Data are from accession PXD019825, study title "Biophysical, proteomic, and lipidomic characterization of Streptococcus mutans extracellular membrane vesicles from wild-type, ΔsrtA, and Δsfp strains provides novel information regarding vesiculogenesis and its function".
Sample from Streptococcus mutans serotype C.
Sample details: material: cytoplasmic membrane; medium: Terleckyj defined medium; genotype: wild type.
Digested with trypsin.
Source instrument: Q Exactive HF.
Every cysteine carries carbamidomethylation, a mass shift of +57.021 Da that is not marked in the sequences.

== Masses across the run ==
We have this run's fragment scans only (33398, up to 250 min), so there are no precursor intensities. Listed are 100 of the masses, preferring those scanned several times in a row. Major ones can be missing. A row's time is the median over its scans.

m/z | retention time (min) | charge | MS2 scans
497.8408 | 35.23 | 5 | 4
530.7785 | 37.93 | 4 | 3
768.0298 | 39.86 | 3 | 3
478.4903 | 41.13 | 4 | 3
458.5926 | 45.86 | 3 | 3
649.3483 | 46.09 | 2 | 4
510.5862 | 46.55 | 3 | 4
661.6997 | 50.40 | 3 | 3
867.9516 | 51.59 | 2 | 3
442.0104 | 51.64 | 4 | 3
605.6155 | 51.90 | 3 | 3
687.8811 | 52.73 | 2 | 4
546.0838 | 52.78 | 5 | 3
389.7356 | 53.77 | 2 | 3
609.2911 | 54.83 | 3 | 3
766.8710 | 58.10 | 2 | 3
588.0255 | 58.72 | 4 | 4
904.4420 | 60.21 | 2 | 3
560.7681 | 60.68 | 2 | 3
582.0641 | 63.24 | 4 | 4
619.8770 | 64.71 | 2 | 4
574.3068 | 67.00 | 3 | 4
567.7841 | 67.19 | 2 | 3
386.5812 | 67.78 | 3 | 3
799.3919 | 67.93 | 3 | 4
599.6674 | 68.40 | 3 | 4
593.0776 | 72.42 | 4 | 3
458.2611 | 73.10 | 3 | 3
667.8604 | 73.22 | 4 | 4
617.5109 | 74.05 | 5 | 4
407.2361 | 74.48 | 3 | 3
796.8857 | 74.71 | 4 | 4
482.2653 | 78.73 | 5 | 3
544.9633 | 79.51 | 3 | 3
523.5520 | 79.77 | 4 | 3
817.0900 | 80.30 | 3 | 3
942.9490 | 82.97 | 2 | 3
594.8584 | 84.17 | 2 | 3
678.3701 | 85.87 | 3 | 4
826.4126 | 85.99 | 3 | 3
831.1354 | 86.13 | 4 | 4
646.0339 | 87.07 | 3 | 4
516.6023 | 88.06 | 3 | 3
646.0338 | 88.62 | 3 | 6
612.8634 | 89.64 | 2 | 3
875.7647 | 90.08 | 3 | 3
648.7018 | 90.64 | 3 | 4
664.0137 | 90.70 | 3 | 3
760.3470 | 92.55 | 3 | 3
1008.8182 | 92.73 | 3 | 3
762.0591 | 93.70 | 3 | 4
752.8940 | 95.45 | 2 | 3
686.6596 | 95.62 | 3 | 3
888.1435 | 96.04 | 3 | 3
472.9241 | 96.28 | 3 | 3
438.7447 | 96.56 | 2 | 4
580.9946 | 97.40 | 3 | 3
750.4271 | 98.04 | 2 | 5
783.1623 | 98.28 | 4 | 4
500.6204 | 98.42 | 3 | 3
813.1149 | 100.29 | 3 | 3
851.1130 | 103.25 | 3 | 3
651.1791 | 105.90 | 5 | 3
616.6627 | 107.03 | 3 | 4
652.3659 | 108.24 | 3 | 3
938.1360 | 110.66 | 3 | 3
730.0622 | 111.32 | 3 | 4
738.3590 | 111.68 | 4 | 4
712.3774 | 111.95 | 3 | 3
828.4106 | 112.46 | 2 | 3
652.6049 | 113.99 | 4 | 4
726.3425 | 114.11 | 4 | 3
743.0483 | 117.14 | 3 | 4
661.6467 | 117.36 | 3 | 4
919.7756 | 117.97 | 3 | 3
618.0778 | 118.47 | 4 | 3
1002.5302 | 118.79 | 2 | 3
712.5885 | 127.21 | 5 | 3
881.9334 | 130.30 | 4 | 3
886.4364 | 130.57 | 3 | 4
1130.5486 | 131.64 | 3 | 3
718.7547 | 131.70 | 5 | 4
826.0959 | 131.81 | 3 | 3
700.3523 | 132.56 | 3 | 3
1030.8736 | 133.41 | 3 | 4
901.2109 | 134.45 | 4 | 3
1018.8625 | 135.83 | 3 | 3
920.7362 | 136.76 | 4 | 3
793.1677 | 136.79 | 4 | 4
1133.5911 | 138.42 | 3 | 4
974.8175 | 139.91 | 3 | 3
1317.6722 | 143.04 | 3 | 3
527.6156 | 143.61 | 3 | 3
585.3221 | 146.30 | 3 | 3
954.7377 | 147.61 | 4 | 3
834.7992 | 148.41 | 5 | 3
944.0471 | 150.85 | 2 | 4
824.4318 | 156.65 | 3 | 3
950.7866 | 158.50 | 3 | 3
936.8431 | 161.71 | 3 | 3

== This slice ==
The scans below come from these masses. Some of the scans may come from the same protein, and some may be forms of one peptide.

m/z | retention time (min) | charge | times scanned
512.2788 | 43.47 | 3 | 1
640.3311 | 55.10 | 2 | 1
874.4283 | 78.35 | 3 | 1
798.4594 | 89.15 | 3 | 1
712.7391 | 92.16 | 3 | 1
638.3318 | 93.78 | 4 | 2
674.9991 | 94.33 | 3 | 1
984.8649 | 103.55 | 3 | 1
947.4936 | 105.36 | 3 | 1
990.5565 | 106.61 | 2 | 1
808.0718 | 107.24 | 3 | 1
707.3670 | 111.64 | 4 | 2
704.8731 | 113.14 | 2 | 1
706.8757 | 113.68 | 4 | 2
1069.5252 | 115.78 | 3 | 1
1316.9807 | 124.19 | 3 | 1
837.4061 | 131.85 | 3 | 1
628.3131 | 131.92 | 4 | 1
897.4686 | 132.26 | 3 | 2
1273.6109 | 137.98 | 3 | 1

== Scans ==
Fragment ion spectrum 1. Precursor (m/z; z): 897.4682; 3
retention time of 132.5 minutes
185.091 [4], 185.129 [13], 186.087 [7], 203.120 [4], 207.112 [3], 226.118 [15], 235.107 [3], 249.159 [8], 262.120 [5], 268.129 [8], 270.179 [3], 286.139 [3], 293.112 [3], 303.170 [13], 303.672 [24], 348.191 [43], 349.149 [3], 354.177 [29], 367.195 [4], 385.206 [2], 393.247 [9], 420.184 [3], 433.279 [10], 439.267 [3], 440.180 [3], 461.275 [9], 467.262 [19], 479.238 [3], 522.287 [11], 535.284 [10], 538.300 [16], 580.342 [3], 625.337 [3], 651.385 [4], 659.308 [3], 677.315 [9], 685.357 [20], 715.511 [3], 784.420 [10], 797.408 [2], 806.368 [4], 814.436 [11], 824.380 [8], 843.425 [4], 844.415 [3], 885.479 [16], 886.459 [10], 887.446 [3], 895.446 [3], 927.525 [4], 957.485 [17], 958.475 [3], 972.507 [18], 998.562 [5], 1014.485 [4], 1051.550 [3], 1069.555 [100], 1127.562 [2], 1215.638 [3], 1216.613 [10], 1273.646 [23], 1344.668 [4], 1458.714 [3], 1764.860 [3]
Ion assignments: 393.247 = y3 +FVK; 522.287 = y4 +E; 685.357 = y5 +Y; 784.420 = y6 +V; 885.479 = y7 +T; 972.507 = y8 +S; 1069.555 = y9 +P; 535.284 = y9 2+; 1216.613 = y10 +F; 1273.646 = y11 +G; 1344.668 = y12 +A; 1458.714 = y13 +N; 185.129 = b2 +LA; 348.191 = b3 +Y; 461.275 = b4 +L; 814.436 = b7 +PQQ; 927.525 = b8 +I; 998.562 = b9 +A; 1051.550 = y9-H2O; 797.408 = b7-NH3; 1215.638 = b11-NH3; 433.279 = a4; 185.091 = int. PS; 186.087 = int. NA; 207.112 = int. AY-CO; 226.118 = int. PQ; 235.107 = int. AY; 268.129 = int. PST-H2O; 286.139 = int. PST; 293.112 = int. YE; 349.149 = int. SFN; 354.177 = int. PQQ; 385.206 = int. PSTV; 420.184 = int. ASFN; 440.180 = int. YEF; 467.262 = int. LPQQ; 538.300 = int. PQQIA; 677.315 = int. PSTVYE
Candidate peptides:
#1 LAYLPQQIASFNAGFPSTVYEFVK (99%)
From: Zinc transport system ATP-binding protein AdcC (IGS65_008675, A0AAX1K1V0)

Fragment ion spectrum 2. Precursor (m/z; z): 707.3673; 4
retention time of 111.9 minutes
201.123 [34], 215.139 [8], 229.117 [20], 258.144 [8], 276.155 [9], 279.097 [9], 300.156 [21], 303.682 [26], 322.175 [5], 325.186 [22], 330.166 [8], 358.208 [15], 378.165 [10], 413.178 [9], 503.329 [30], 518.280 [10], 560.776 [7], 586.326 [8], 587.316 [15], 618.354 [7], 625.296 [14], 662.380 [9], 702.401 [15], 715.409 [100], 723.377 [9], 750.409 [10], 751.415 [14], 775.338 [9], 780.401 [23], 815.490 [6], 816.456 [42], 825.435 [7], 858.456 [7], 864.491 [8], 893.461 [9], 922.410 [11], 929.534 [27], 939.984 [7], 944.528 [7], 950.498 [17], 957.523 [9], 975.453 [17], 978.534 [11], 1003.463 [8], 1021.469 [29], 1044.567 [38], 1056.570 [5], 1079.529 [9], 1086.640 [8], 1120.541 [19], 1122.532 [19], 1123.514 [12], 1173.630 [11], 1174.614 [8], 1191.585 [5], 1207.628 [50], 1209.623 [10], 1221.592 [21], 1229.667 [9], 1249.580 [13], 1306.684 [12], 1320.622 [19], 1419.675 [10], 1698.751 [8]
Ion assignments: 503.329 = y4; 618.354 = y5 +D; 715.409 = y6 +P; 358.208 = y6 2+; 816.456 = y7 +T; 929.534 = y8 +L; 1044.567 = y9 +D; 1207.628 = y10 +Y; 201.123 = b2 +SI; 330.166 = b3 +E; 975.453 = b8; 1221.592 = b10 +FV; 215.139 = int. LT; 229.117 = int. VE; 279.097 = int. YD; 300.156 = int. VEA; 378.165 = int. VYD
Candidate peptides:
#1 SIENYRPDFVVEAVYDLTPDSLRK (90%)
From: Hydrolase (SMU_1802c, Q8DSI3)

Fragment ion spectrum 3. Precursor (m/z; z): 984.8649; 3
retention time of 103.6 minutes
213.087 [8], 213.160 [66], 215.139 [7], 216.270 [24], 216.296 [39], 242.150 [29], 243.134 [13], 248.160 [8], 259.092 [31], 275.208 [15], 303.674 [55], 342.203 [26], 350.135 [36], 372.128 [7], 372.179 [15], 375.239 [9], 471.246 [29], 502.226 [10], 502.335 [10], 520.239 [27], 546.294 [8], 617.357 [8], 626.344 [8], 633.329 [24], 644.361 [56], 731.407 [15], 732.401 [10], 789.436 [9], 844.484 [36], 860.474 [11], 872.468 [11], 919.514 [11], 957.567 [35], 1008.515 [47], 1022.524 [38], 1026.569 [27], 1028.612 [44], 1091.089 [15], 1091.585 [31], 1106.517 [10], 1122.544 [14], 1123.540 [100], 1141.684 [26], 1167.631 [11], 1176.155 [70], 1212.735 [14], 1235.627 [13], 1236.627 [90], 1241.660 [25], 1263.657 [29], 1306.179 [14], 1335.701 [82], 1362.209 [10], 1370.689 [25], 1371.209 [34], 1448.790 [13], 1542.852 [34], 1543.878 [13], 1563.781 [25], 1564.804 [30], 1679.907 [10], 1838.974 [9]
Ion assignments: 275.208 = y2 +KK; 502.335 = y4 +QV; 617.357 = y5 +D; 731.407 = y6 +N; 844.484 = y7 +L; 957.567 = y8 +L; 1028.612 = y9 +A; 1141.684 = y10 +L; 1212.735 = y11 +A; 919.514 = y18 2+; 1026.569 = y20 2+ +TI; 1091.089 = y21 2+ +E; 1176.155 = y23 2+ +GL; 1241.660 = y24 2+ +M; 1306.179 = y25 2+ +E; 1370.689 = y26 2+ +E; 213.160 = b2 +VL; 342.203 = b3 +E; 471.246 = b4 +E; 1167.631 = y23-NH3 2+; 1362.209 = y26-NH3 2+; 372.179 = int. LEE; 1091.585 = y21 2+ M+1
Candidate peptides:
#1 VLEEMGLETIGTHGTTAALALLNDQVKK (99%)
From: UPF0210 protein SMU_73 (SMU_73, Q8DWH7)

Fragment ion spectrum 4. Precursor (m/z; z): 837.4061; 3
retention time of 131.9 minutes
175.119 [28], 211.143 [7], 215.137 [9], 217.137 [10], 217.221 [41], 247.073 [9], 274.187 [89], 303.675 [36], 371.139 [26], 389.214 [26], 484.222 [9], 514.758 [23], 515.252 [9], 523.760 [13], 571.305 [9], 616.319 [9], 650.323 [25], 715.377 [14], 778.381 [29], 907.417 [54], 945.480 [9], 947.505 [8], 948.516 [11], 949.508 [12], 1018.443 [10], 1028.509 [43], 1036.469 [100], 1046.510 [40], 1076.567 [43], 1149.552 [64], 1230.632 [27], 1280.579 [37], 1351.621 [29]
Ion assignments: 175.119 = y1 +R; 274.187 = y2 +V; 389.214 = y3 +D; 650.323 = y5 +NF; 778.381 = y6 +Q; 907.417 = y7 +E; 1036.469 = y8 +E; 1149.552 = y9 +I; 1280.579 = y10 +M; 1351.621 = y11 +A; 247.073 = b2 +MD; 616.319 = b5 +IKQ; 715.377 = b6 +V; 945.480 = b8 +TE; 1046.510 = b9 +T; 523.760 = b9 2+; 1230.632 = b11 +IA; 1018.443 = y8-H2O; 1028.509 = b9-H2O; 514.758 = b9-H2O 2+; 515.252 = b9-NH3 2+; 571.305 = b10-H2O 2+; 215.137 = int. TI
Candidate peptides:
#1 MDIKQVTETIAMIEEQNFDVR (90%)
From: UPF0210 protein SMU_73 (SMU_73, Q8DWH7)

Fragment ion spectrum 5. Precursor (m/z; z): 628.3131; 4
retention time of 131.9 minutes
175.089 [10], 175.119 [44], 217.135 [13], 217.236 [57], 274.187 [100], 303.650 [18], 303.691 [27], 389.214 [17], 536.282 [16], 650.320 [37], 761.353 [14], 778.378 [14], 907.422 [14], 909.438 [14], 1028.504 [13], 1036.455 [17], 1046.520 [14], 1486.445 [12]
Same neutral mass as scan 4, at another charge and at about the same time. Shared peaks include scan 4's b9, y1, y2, y3, y5, y6, y7 and y8.
Ion assignments: 175.119 = y1 +R; 274.187 = y2 +V; 389.214 = y3 +D; 536.282 = y4 +F; 650.320 = y5 +N; 778.378 = y6 +Q; 907.422 = y7 +E; 1036.455 = y8 +E; 1046.520 = b9; 761.353 = y6-NH3; 1028.504 = b9-H2O
Candidate peptides:
#1 MDIKQVTETIAMIEEQNFDVR (90%)
From: UPF0210 protein SMU_73 (SMU_73, Q8DWH7)

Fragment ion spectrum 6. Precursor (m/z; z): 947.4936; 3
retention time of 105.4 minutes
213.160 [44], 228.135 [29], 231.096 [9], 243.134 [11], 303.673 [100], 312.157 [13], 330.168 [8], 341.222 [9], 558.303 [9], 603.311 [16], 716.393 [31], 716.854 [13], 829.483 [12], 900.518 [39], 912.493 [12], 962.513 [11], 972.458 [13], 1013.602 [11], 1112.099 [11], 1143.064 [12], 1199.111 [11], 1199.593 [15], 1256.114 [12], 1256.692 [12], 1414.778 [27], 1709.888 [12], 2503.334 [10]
Ion assignments: 603.311 = y5; 716.393 = y6 +L; 829.483 = y7 +L; 900.518 = y8 +A; 1013.602 = y9 +L; 1414.778 = y14; 1709.888 = y17 +GTH; 962.513 = y19 2+ +TI; 1112.099 = y22 2+ +GLE; 213.160 = b2 +VL; 228.135 = int. LN; 231.096 = int. ET; 243.134 = int. LE
Candidate peptides:
#1 VLEEM(+15.99)GLETIGTHGTTAALALLNDQVK (90%)
From: UPF0210 protein SMU_73 (SMU_73, Q8DWH7)

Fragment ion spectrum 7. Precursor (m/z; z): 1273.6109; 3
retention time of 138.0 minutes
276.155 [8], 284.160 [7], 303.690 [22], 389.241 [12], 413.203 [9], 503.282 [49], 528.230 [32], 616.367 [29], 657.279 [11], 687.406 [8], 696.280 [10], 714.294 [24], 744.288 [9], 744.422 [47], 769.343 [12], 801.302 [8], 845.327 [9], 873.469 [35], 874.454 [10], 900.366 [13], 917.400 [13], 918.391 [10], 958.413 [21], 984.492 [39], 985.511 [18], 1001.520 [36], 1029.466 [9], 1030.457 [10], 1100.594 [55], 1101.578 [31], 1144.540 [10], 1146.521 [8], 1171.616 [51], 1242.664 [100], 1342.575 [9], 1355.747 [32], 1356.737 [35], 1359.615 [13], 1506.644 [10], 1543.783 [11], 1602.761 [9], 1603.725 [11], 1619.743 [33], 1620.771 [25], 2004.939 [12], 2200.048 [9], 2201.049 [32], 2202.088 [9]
Ion assignments: 276.155 = y2 +EK; 389.241 = y3 +L; 503.282 = y4 +N; 616.367 = y5 +L; 687.406 = y6 +A; 744.422 = y7 +G; 873.469 = y8 +E; 1001.520 = y9 +Q; 1100.594 = y10 +V; 1171.616 = y11 +A; 1242.664 = y12 +A; 1355.747 = y13 +I; 2200.048 = y21; 917.400 = b9; 1144.540 = b12 +GGL; 1359.615 = b15 +SGA; 1619.743 = b17 +FI; 984.492 = y9-NH3; 801.302 = b8-NH3; 900.366 = b9-NH3; 1342.575 = b15-NH3; 1602.761 = b17-NH3; 284.160 = int. PVS; 413.203 = int. PVSE; 528.230 = int. PVSED
Candidate peptides:
#1 GGVMACNQVGGLSGAFIPVSEDEGMIAAVQEGALNLEK (90%)
From: UPF0210 protein SMU_73 (SMU_73, Q8DWH7)

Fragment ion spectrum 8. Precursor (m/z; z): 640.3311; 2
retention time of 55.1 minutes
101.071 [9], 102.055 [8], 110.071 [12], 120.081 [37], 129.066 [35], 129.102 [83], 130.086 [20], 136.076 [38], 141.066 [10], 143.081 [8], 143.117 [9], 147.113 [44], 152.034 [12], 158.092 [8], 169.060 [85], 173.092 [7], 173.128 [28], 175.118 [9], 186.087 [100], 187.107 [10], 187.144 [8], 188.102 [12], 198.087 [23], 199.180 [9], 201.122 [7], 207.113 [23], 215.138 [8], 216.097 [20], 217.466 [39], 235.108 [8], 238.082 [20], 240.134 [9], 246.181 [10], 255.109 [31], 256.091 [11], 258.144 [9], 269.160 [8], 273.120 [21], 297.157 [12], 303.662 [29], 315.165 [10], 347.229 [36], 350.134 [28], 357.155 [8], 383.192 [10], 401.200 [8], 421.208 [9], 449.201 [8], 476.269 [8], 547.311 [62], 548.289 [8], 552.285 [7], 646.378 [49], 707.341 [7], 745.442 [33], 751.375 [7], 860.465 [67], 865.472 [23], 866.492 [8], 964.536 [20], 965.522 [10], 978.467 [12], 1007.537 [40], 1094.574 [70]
Ion assignments: 147.113 = y1 +K; 246.181 = y2 +V; 347.229 = y3 +T; 476.269 = y4 +E; 547.311 = y5 +A; 646.378 = y6 +V; 745.442 = y7 +V; 860.465 = y8 +D; 1007.537 = y9 +F; 1094.574 = y10 +S; 186.087 = b2 +GQ; 273.120 = b3 +S; 129.102 = y1-H2O; 130.086 = y1-NH3; 169.060 = b2-NH3; 255.109 = b3-H2O; 256.091 = b3-NH3; 158.092 = a2; 173.128 = int. TV-CO; 188.102 = int. QS-CO; 198.087 = int. QS-H2O; 201.122 = int. TV; 207.113 = int. SF-CO; 216.097 = int. QS; 235.108 = int. SF; 350.134 = int. SFD; 401.200 = int. VAET; 449.201 = int. SFDV; 101.071 = Imm-Q; 102.055 = Imm-E; 120.081 = Imm-F
Candidate peptides:
#1 GQSFDVVAETVK (99%)
From: UPF0210 protein SMU_73 (SMU_73, Q8DWH7)

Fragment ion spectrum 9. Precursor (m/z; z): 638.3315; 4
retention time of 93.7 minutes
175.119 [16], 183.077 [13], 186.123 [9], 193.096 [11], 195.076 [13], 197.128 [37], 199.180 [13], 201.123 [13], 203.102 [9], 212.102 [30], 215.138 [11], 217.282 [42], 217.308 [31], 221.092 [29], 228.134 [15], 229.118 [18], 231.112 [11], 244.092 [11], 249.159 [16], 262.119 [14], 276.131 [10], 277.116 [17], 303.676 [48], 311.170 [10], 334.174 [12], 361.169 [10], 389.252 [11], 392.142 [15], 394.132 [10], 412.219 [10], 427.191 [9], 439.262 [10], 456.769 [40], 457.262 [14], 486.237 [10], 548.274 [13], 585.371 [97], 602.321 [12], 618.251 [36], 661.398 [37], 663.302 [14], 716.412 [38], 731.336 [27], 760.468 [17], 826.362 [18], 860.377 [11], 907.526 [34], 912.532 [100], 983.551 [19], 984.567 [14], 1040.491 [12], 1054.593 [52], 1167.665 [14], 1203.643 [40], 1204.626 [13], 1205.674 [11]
Ion assignments: 389.252 = y3 +NKK; 585.371 = y5 +PV; 716.412 = y6 +M; 912.532 = y8 +PV; 456.769 = y8 2+; 983.551 = y9 +A; 1203.643 = y11 +GY; 602.321 = y11 2+; 186.123 = b2 +GK; 618.251 = b6; 731.336 = b7 +I; 860.377 = b8 +E; 228.134 = int. GGL; 262.119 = int. FGG; 311.170 = int. PVN; 334.174 = int. LGY; 439.262 = int. PVNK
Candidate peptides:
#1 GKEGDMIEFGGLLGYAPVMPVNKK (90%)
From: UPF0210 protein SMU_73 (SMU_73, Q8DWH7)

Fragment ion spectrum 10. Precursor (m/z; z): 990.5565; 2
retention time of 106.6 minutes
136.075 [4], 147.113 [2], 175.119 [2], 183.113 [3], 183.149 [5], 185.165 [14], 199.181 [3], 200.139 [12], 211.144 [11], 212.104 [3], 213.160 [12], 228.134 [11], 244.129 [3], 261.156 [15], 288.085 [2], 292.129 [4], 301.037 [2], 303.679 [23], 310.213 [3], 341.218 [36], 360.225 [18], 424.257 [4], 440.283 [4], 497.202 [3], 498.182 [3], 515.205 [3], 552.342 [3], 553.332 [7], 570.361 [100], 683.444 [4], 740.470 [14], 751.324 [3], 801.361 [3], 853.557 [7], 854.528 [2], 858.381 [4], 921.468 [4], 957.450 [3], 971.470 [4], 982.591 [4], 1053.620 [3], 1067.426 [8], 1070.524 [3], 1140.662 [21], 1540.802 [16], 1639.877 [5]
Ion assignments: 147.113 = y1 +K; 261.156 = y2 +N; 360.225 = y3 +V; 570.361 = y5 +PI; 683.444 = y6 +I; 740.470 = y7 +G; 853.557 = y8 +L; 982.591 = y9 +E; 1053.620 = y10 +A; 1140.662 = y11 +S; 1540.802 = y15; 1639.877 = y16 +V; 213.160 = b2 +LV; 341.218 = b3 +Q; 440.283 = b4 +V; 244.129 = y2-NH3; 553.332 = y5-NH3; 185.165 = a2; 183.149 = int. IP-CO; 200.139 = int. VQ-CO; 211.144 = int. IP; 228.134 = int. VQ; 288.085 = int. GDD; 310.213 = int. PIV; 424.257 = int. PIVN
Candidate peptides:
#1 LVQVGDDISAELGIPIVNK (99%)
From: UPF0210 protein SMU_73 (SMU_73, Q8DWH7)

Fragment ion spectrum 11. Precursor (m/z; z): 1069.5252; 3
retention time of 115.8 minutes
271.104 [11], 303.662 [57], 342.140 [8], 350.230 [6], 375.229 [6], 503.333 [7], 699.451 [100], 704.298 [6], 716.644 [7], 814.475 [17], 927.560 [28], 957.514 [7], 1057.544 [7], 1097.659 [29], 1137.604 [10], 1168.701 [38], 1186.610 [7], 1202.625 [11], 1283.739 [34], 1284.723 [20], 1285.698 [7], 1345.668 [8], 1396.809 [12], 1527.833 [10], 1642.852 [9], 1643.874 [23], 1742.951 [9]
Ion assignments: nothing assigned
Candidate peptides: not identified
Some peaks fit a peptide that may have been co-isolated: NSSAGTGFNAANGEWVDMIDAGIIDPVKVTR, 3+, precursor 1069.19. Ions: 503.333 = y4; 699.451 = y6; 814.475 = y7; 927.560 = y8; 1168.701 = y11; 1283.739 = y12; 1396.809 = y13

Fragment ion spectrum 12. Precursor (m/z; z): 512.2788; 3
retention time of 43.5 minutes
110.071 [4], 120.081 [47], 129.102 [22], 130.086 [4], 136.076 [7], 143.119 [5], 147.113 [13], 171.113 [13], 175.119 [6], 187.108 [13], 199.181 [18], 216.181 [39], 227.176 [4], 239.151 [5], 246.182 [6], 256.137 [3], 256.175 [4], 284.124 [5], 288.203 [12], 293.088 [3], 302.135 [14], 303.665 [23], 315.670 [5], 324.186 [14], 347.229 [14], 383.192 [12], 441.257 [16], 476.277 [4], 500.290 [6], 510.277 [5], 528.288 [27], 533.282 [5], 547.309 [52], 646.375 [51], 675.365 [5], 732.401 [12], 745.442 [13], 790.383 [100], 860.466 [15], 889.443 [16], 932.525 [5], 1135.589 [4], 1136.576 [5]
Against scan 8, this peptide measures about 255.17 Da heavier. Shared peaks include that scan's y1, y2, y3, y4, y5, y6, y7 and y8. Moved by the same mass: that scan's b2 to 441.257 (b4 here), b3 to 528.288 (b5 here).
Ion assignments: 147.113 = y1 +K; 246.182 = y2 +V; 347.229 = y3 +T; 476.277 = y4 +E; 547.309 = y5 +A; 646.375 = y6 +V; 745.442 = y7 +V; 860.466 = y8 +D; 256.175 = b2 +VR; 441.257 = b4 +GQ; 528.288 = b5 +S; 675.365 = b6 +F; 790.383 = b7 +D; 889.443 = b8 +V; 129.102 = y1-H2O; 130.086 = y1-NH3; 239.151 = b2-NH3; 510.277 = b5-H2O; 256.137 = b5-NH3 2+; 143.119 = int. VA-CO; 171.113 = int. VA; 284.124 = int. AET-H2O; 302.135 = int. AET; 120.081 = Imm-F
Candidate peptides:
#1 VRGQSFDVVAETVK (99%)
From: UPF0210 protein SMU_73 (SMU_73, Q8DWH7)

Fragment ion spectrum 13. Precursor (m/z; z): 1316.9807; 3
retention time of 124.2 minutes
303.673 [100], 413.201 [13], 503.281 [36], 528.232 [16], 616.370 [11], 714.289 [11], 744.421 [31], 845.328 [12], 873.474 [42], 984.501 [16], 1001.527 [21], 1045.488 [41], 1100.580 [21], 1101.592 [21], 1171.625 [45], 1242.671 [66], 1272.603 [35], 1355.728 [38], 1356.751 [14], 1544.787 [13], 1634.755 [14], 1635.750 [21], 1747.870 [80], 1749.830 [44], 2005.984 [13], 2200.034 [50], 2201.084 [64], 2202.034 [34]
Ion assignments: 503.281 = y4; 616.370 = y5 +L; 744.421 = y7 +GA; 873.474 = y8 +E; 1001.527 = y9 +Q; 1100.580 = y10 +V; 1171.625 = y11 +A; 1242.671 = y12 +A; 1355.728 = y13 +I; 1045.488 = b10; 1272.603 = b13 +GGL; 1634.755 = b17; 1747.870 = b18 +I; 984.501 = y9-NH3; 413.201 = int. PVSE; 528.232 = int. PVSED; 1101.592 = y10 M+1; 1635.750 = b17 M+1
Candidate peptides:
#1 KGGVMACNQVGGLSGAFIPVSEDEGMIAAVQEGALNLEK selected as M+2 (90%)
From: UPF0210 protein SMU_73 (SMU_73, Q8DWH7)

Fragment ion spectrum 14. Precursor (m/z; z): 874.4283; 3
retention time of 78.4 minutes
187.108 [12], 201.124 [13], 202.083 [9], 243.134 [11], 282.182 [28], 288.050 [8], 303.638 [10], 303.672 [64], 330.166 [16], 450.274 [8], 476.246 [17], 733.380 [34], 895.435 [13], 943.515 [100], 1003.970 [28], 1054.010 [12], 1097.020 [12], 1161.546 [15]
Ion assignments: 476.246 = y5; 733.380 = y8 +GSL; 943.515 = y10 +PI; 1003.970 = y18 2+; 1097.020 = y20 2+ +SV; 1161.546 = y21 2+ +E; 187.108 = b2 +VS; 282.182 = b3-H2O; 201.124 = int. SL; 202.083 = int. SGG; 243.134 = int. LE; 330.166 = int. SLE
Candidate peptides:
#1 VSLESVGM(+15.99)WE(+14.02)NCQKPIGSLSGGQK (30%)
#2 VSLESVGM(+15.99)WENCQK(+14.02)PIGSLSGGQK (5%)
The fragments leave the site open.
From: Zinc transport system ATP-binding protein AdcC (IGS65_008675, A0AAX1K1V0), if the peptide is right

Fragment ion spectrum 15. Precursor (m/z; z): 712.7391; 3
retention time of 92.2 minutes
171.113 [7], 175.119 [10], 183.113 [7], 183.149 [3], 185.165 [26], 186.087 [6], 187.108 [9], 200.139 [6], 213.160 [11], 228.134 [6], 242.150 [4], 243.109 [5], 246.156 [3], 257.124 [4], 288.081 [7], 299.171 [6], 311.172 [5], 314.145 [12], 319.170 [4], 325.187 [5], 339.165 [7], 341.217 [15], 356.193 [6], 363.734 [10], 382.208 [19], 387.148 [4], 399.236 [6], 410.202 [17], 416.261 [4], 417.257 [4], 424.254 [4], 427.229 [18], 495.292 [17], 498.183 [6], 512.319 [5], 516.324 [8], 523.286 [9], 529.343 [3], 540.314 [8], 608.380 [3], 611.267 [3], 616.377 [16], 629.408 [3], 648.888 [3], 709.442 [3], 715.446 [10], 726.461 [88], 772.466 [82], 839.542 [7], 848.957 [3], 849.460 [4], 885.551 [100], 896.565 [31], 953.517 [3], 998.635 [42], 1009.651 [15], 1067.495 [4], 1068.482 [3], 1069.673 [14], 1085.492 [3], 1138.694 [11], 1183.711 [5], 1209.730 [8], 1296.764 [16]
Relative to scan 10, the neutral mass is about 156.10 Da heavier. Shared peaks include scan 10's b2 and b3. Moved by the same mass: scan 10's y2 to 417.257 (y3 here), y3 to 516.324 (y4 here), y5 to 726.461 (y6 here), y6 to 839.542 (y7 here), y7 to 896.565 (y8 here).
Ion assignments: 175.119 = y1 +R; 417.257 = y3 +NK; 516.324 = y4 +V; 629.408 = y5 +I; 726.461 = y6 +P; 363.734 = y6 2+; 839.542 = y7 +I; 896.565 = y8 +G; 1009.651 = y9 +L; 1138.694 = y10 +E; 1209.730 = y11 +A; 1296.764 = y12 +S; 648.888 = y12 2+; 848.957 = y16 2+; 213.160 = b2 +LV; 341.217 = b3 +Q; 953.517 = y18-H2O 2+; 185.165 = a2; 288.081 = int. GDD; 387.148 = int. VGDD; 424.254 = int. PIVN; 849.460 = y16 2+ M+1
Candidate peptides:
#1 LVQVGDDISAELGIPIVNKR (99%)
From: UPF0210 protein SMU_73 (SMU_73, Q8DWH7)
Looks chimeric with: LGANAILGVSIAVAR, 2+, precursor 712.93. Ions: 171.113 = b2; 242.150 = b3; 246.156 = y2; 356.193 = b4; 416.261 = y4; 427.229 = b5; 529.343 = y5; 540.314 = b6; 616.377 = y6; 715.446 = y7; 772.466 = y8; 885.551 = y9; 998.635 = y10; 1069.673 = y11; 1183.711 = y12

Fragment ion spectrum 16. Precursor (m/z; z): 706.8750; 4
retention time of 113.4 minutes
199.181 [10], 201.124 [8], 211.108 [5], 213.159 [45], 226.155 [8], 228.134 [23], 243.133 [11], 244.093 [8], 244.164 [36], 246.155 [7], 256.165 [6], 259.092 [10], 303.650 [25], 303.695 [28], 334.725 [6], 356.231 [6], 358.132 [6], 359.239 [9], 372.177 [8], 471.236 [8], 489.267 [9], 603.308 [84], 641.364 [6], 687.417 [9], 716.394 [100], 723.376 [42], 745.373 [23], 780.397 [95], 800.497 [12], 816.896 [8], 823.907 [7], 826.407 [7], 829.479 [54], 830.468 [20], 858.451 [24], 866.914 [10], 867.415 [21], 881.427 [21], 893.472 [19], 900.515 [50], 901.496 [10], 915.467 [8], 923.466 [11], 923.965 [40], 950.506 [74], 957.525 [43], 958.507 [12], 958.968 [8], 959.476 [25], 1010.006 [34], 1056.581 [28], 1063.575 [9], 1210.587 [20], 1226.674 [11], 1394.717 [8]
Compared with scan 6, the neutral mass is about 15.99 Da lighter. Recurring here: that scan's b2, y5, y6, y7 and y8.
Ion assignments: 489.267 = y4; 603.308 = y5 +N; 716.394 = y6 +L; 829.479 = y7 +L; 900.515 = y8 +A; 213.159 = b2 +VL; 356.231 = y3-H2O; 826.407 = b16-H2O 2+; 256.165 = int. AAL; 358.132 = int. NDQ; 372.177 = int. LEE
Candidate peptides:
#1 VLEEMGLETIGTHGTTAALALLNDQVK (90%)
From: UPF0210 protein SMU_73 (SMU_73, Q8DWH7)

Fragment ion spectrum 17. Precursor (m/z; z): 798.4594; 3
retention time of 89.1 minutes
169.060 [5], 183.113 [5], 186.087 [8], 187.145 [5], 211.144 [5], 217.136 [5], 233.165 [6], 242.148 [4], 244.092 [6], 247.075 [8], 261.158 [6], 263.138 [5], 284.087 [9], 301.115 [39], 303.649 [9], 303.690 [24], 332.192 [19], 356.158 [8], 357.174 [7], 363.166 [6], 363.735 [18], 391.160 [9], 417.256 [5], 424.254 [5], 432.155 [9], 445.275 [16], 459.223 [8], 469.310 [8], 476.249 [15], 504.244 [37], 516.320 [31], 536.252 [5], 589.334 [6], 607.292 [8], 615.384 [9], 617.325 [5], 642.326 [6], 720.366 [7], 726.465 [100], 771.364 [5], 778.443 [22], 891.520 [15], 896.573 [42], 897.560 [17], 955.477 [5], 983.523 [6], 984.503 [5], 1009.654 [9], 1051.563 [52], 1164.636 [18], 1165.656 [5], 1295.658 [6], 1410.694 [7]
Ion assignments: 417.256 = y3 +NKR; 516.320 = y4 +V; 726.465 = y6 +PI; 363.735 = y6 2+; 896.573 = y8 +GI; 1009.654 = y9 +L; 469.310 = b5; 983.523 = b10; 424.254 = int. PIVN
Candidate peptides:
#1 AGKLVQVGDDISAELGIPIVNKR selected as M+1 (90%)
From: UPF0210 protein SMU_73 (SMU_73, Q8DWH7)

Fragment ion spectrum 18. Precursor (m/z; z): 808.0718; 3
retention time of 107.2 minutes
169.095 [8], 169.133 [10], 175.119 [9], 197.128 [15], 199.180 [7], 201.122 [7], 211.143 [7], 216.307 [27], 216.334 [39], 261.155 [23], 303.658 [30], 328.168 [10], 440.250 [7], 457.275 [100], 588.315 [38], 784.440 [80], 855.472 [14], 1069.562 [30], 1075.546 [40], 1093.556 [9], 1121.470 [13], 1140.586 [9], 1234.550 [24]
Against scan 9, this peptide measures about 128.10 Da lighter. Moved by the same mass: scan 9's y3 to 261.155 (y2 here), y5 to 457.275 (y4 here), y6 to 588.315 (y5 here), y8 to 784.440 (y7 here), y11 to 1075.546 (y10 here).
Ion assignments: 261.155 = y2 +NK; 457.275 = y4 +PV; 588.315 = y5 +M; 784.440 = y7 +PV; 855.472 = y8 +A; 1075.546 = y10 +GY; 440.250 = y4-NH3; 169.095 = b2-NH3; 169.133 = int. PV-CO; 197.128 = int. PV; 328.168 = int. PVM
Candidate peptides:
#1 GKEGDMIEFGGLLGYAPVMPVNK (90%)
From: UPF0210 protein SMU_73 (SMU_73, Q8DWH7)

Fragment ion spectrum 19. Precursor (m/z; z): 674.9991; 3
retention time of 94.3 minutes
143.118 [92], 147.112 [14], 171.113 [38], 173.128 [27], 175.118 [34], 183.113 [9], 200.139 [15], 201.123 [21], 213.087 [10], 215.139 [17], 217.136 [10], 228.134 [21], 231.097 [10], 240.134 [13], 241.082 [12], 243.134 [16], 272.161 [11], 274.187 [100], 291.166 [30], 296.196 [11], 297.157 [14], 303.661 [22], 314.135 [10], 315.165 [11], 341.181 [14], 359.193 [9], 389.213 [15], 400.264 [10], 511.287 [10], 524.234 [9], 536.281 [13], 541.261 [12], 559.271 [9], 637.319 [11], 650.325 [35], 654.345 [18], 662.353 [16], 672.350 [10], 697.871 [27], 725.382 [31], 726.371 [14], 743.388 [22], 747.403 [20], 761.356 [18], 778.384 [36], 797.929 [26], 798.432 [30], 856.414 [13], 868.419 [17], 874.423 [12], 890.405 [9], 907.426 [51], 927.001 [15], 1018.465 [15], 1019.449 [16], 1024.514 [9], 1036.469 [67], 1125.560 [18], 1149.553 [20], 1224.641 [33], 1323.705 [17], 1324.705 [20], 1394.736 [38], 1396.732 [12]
Against scan 4, the neutral mass is about 487.22 Da lighter. Recurring here: that scan's y1, y2, y3, y5, y6, y7, y8 and y9.
Ion assignments: 175.118 = y1 +R; 274.187 = y2 +V; 389.213 = y3 +D; 536.281 = y4 +F; 650.325 = y5 +N; 778.384 = y6 +Q; 907.426 = y7 +E; 1036.469 = y8 +E; 1149.553 = y9 +I; 228.134 = b2 +QV; 559.271 = b5 +TET; 672.350 = b6 +I; 743.388 = b7 +A; 874.423 = b8 +M; 761.356 = y6-NH3; 890.405 = y7-NH3; 1018.465 = y8-H2O; 1019.449 = y8-NH3; 541.261 = b5-H2O; 654.345 = b6-H2O; 725.382 = b7-H2O; 726.371 = b7-NH3; 856.414 = b8-H2O; 200.139 = a2; 173.128 = int. VT-CO; 183.113 = int. VT-H2O; 201.123 = int. VT; 213.087 = int. TE-H2O; 215.139 = int. TI; 231.097 = int. TE; 243.134 = int. IE
Candidate peptides:
#1 QVTETIAMIEEQNFDVR (99%)
From: UPF0210 protein SMU_73 (SMU_73, Q8DWH7)
Looks chimeric with: GLGSLTVAVVTRPFGFEGSK, 3+, precursor 674.71. Ions: 147.112 = y1; 171.113 = b2; 291.166 = y3; 315.165 = b4; 868.419 = y8; 1024.514 = y9; 1125.560 = y10; 1224.641 = y11; 1323.705 = y12; 1394.736 = y13

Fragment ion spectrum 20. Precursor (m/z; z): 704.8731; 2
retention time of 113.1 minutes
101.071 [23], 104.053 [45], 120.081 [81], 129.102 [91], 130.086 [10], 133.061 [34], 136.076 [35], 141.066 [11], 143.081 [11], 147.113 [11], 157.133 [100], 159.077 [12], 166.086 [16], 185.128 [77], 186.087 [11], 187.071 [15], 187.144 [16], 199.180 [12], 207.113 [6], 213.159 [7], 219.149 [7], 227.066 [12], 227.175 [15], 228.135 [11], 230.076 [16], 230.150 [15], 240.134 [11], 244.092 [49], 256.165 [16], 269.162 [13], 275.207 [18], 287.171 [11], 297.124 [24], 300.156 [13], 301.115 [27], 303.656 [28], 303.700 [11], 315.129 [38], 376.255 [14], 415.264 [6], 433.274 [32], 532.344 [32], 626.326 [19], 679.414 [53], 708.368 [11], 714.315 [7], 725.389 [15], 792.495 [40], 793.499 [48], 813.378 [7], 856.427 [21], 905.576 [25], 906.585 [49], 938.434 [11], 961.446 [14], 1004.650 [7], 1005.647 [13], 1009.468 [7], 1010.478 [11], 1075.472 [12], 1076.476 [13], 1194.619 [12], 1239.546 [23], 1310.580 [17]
Ion assignments: nothing assigned
Candidate peptides: unknown
Some peaks fit a peptide that may have been co-isolated: LADQAYDFVRDAAANDAVILFVGTKK, 4+, precursor 703.62. Ions: 147.113 = y1; 185.128 = b2; 275.207 = y2; 300.156 = b3; 376.255 = y3; 433.274 = y4; 532.344 = y5; 679.414 = y6; 792.495 = y7; 905.576 = y8; 1004.650 = y9

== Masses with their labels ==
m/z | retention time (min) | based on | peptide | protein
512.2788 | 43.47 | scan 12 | VRGQSFDVVAETVK | SMU_73
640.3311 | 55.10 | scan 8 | GQSFDVVAETVK | SMU_73
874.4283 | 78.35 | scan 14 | VSLESVGM(+15.99)WE(+14.02)NCQKPIGSLSGGQK (only a guess) | Zinc transport system ATP-binding protein AdcC (A0AAX1K1V0), if the peptide is right
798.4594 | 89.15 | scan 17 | AGKLVQVGDDISAELGIPIVNKR selected as M+1 | SMU_73
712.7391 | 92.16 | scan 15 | LVQVGDDISAELGIPIVNKR | SMU_73
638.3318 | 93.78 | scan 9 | GKEGDMIEFGGLLGYAPVMPVNKK | SMU_73
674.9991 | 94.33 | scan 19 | QVTETIAMIEEQNFDVR | SMU_73
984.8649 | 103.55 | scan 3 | VLEEMGLETIGTHGTTAALALLNDQVKK | SMU_73
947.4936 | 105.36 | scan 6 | VLEEM(+15.99)GLETIGTHGTTAALALLNDQVK | SMU_73
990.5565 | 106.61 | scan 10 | LVQVGDDISAELGIPIVNK | SMU_73
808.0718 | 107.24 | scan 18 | GKEGDMIEFGGLLGYAPVMPVNK | SMU_73
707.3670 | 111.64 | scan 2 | SIENYRPDFVVEAVYDLTPDSLRK | Hydrolase (Q8DSI3)
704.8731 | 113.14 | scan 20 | unknown | -
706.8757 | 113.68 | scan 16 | VLEEMGLETIGTHGTTAALALLNDQVK | SMU_73
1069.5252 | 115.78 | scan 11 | unknown | -
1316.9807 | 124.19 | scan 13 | KGGVMACNQVGGLSGAFIPVSEDEGMIAAVQEGALNLEK selected as M+2 | SMU_73
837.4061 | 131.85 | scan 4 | MDIKQVTETIAMIEEQNFDVR | SMU_73
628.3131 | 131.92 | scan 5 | MDIKQVTETIAMIEEQNFDVR | SMU_73
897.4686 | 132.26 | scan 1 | LAYLPQQIASFNAGFPSTVYEFVK | Zinc transport system ATP-binding protein AdcC (A0AAX1K1V0)
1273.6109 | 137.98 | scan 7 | GGVMACNQVGGLSGAFIPVSEDEGMIAAVQEGALNLEK | SMU_73

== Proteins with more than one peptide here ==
- Scans 3, 4, 5, 6, 7, 8, 9, 10, 12, 13, 15, 16, 17, 18 and 19: 13 peptides of UPF0210 protein SMU_73 (SMU_73, Q8DWH7). These scans cover residues 1-21, 52-74, 226-239, 284-349 and 401-424 of its 445 residues.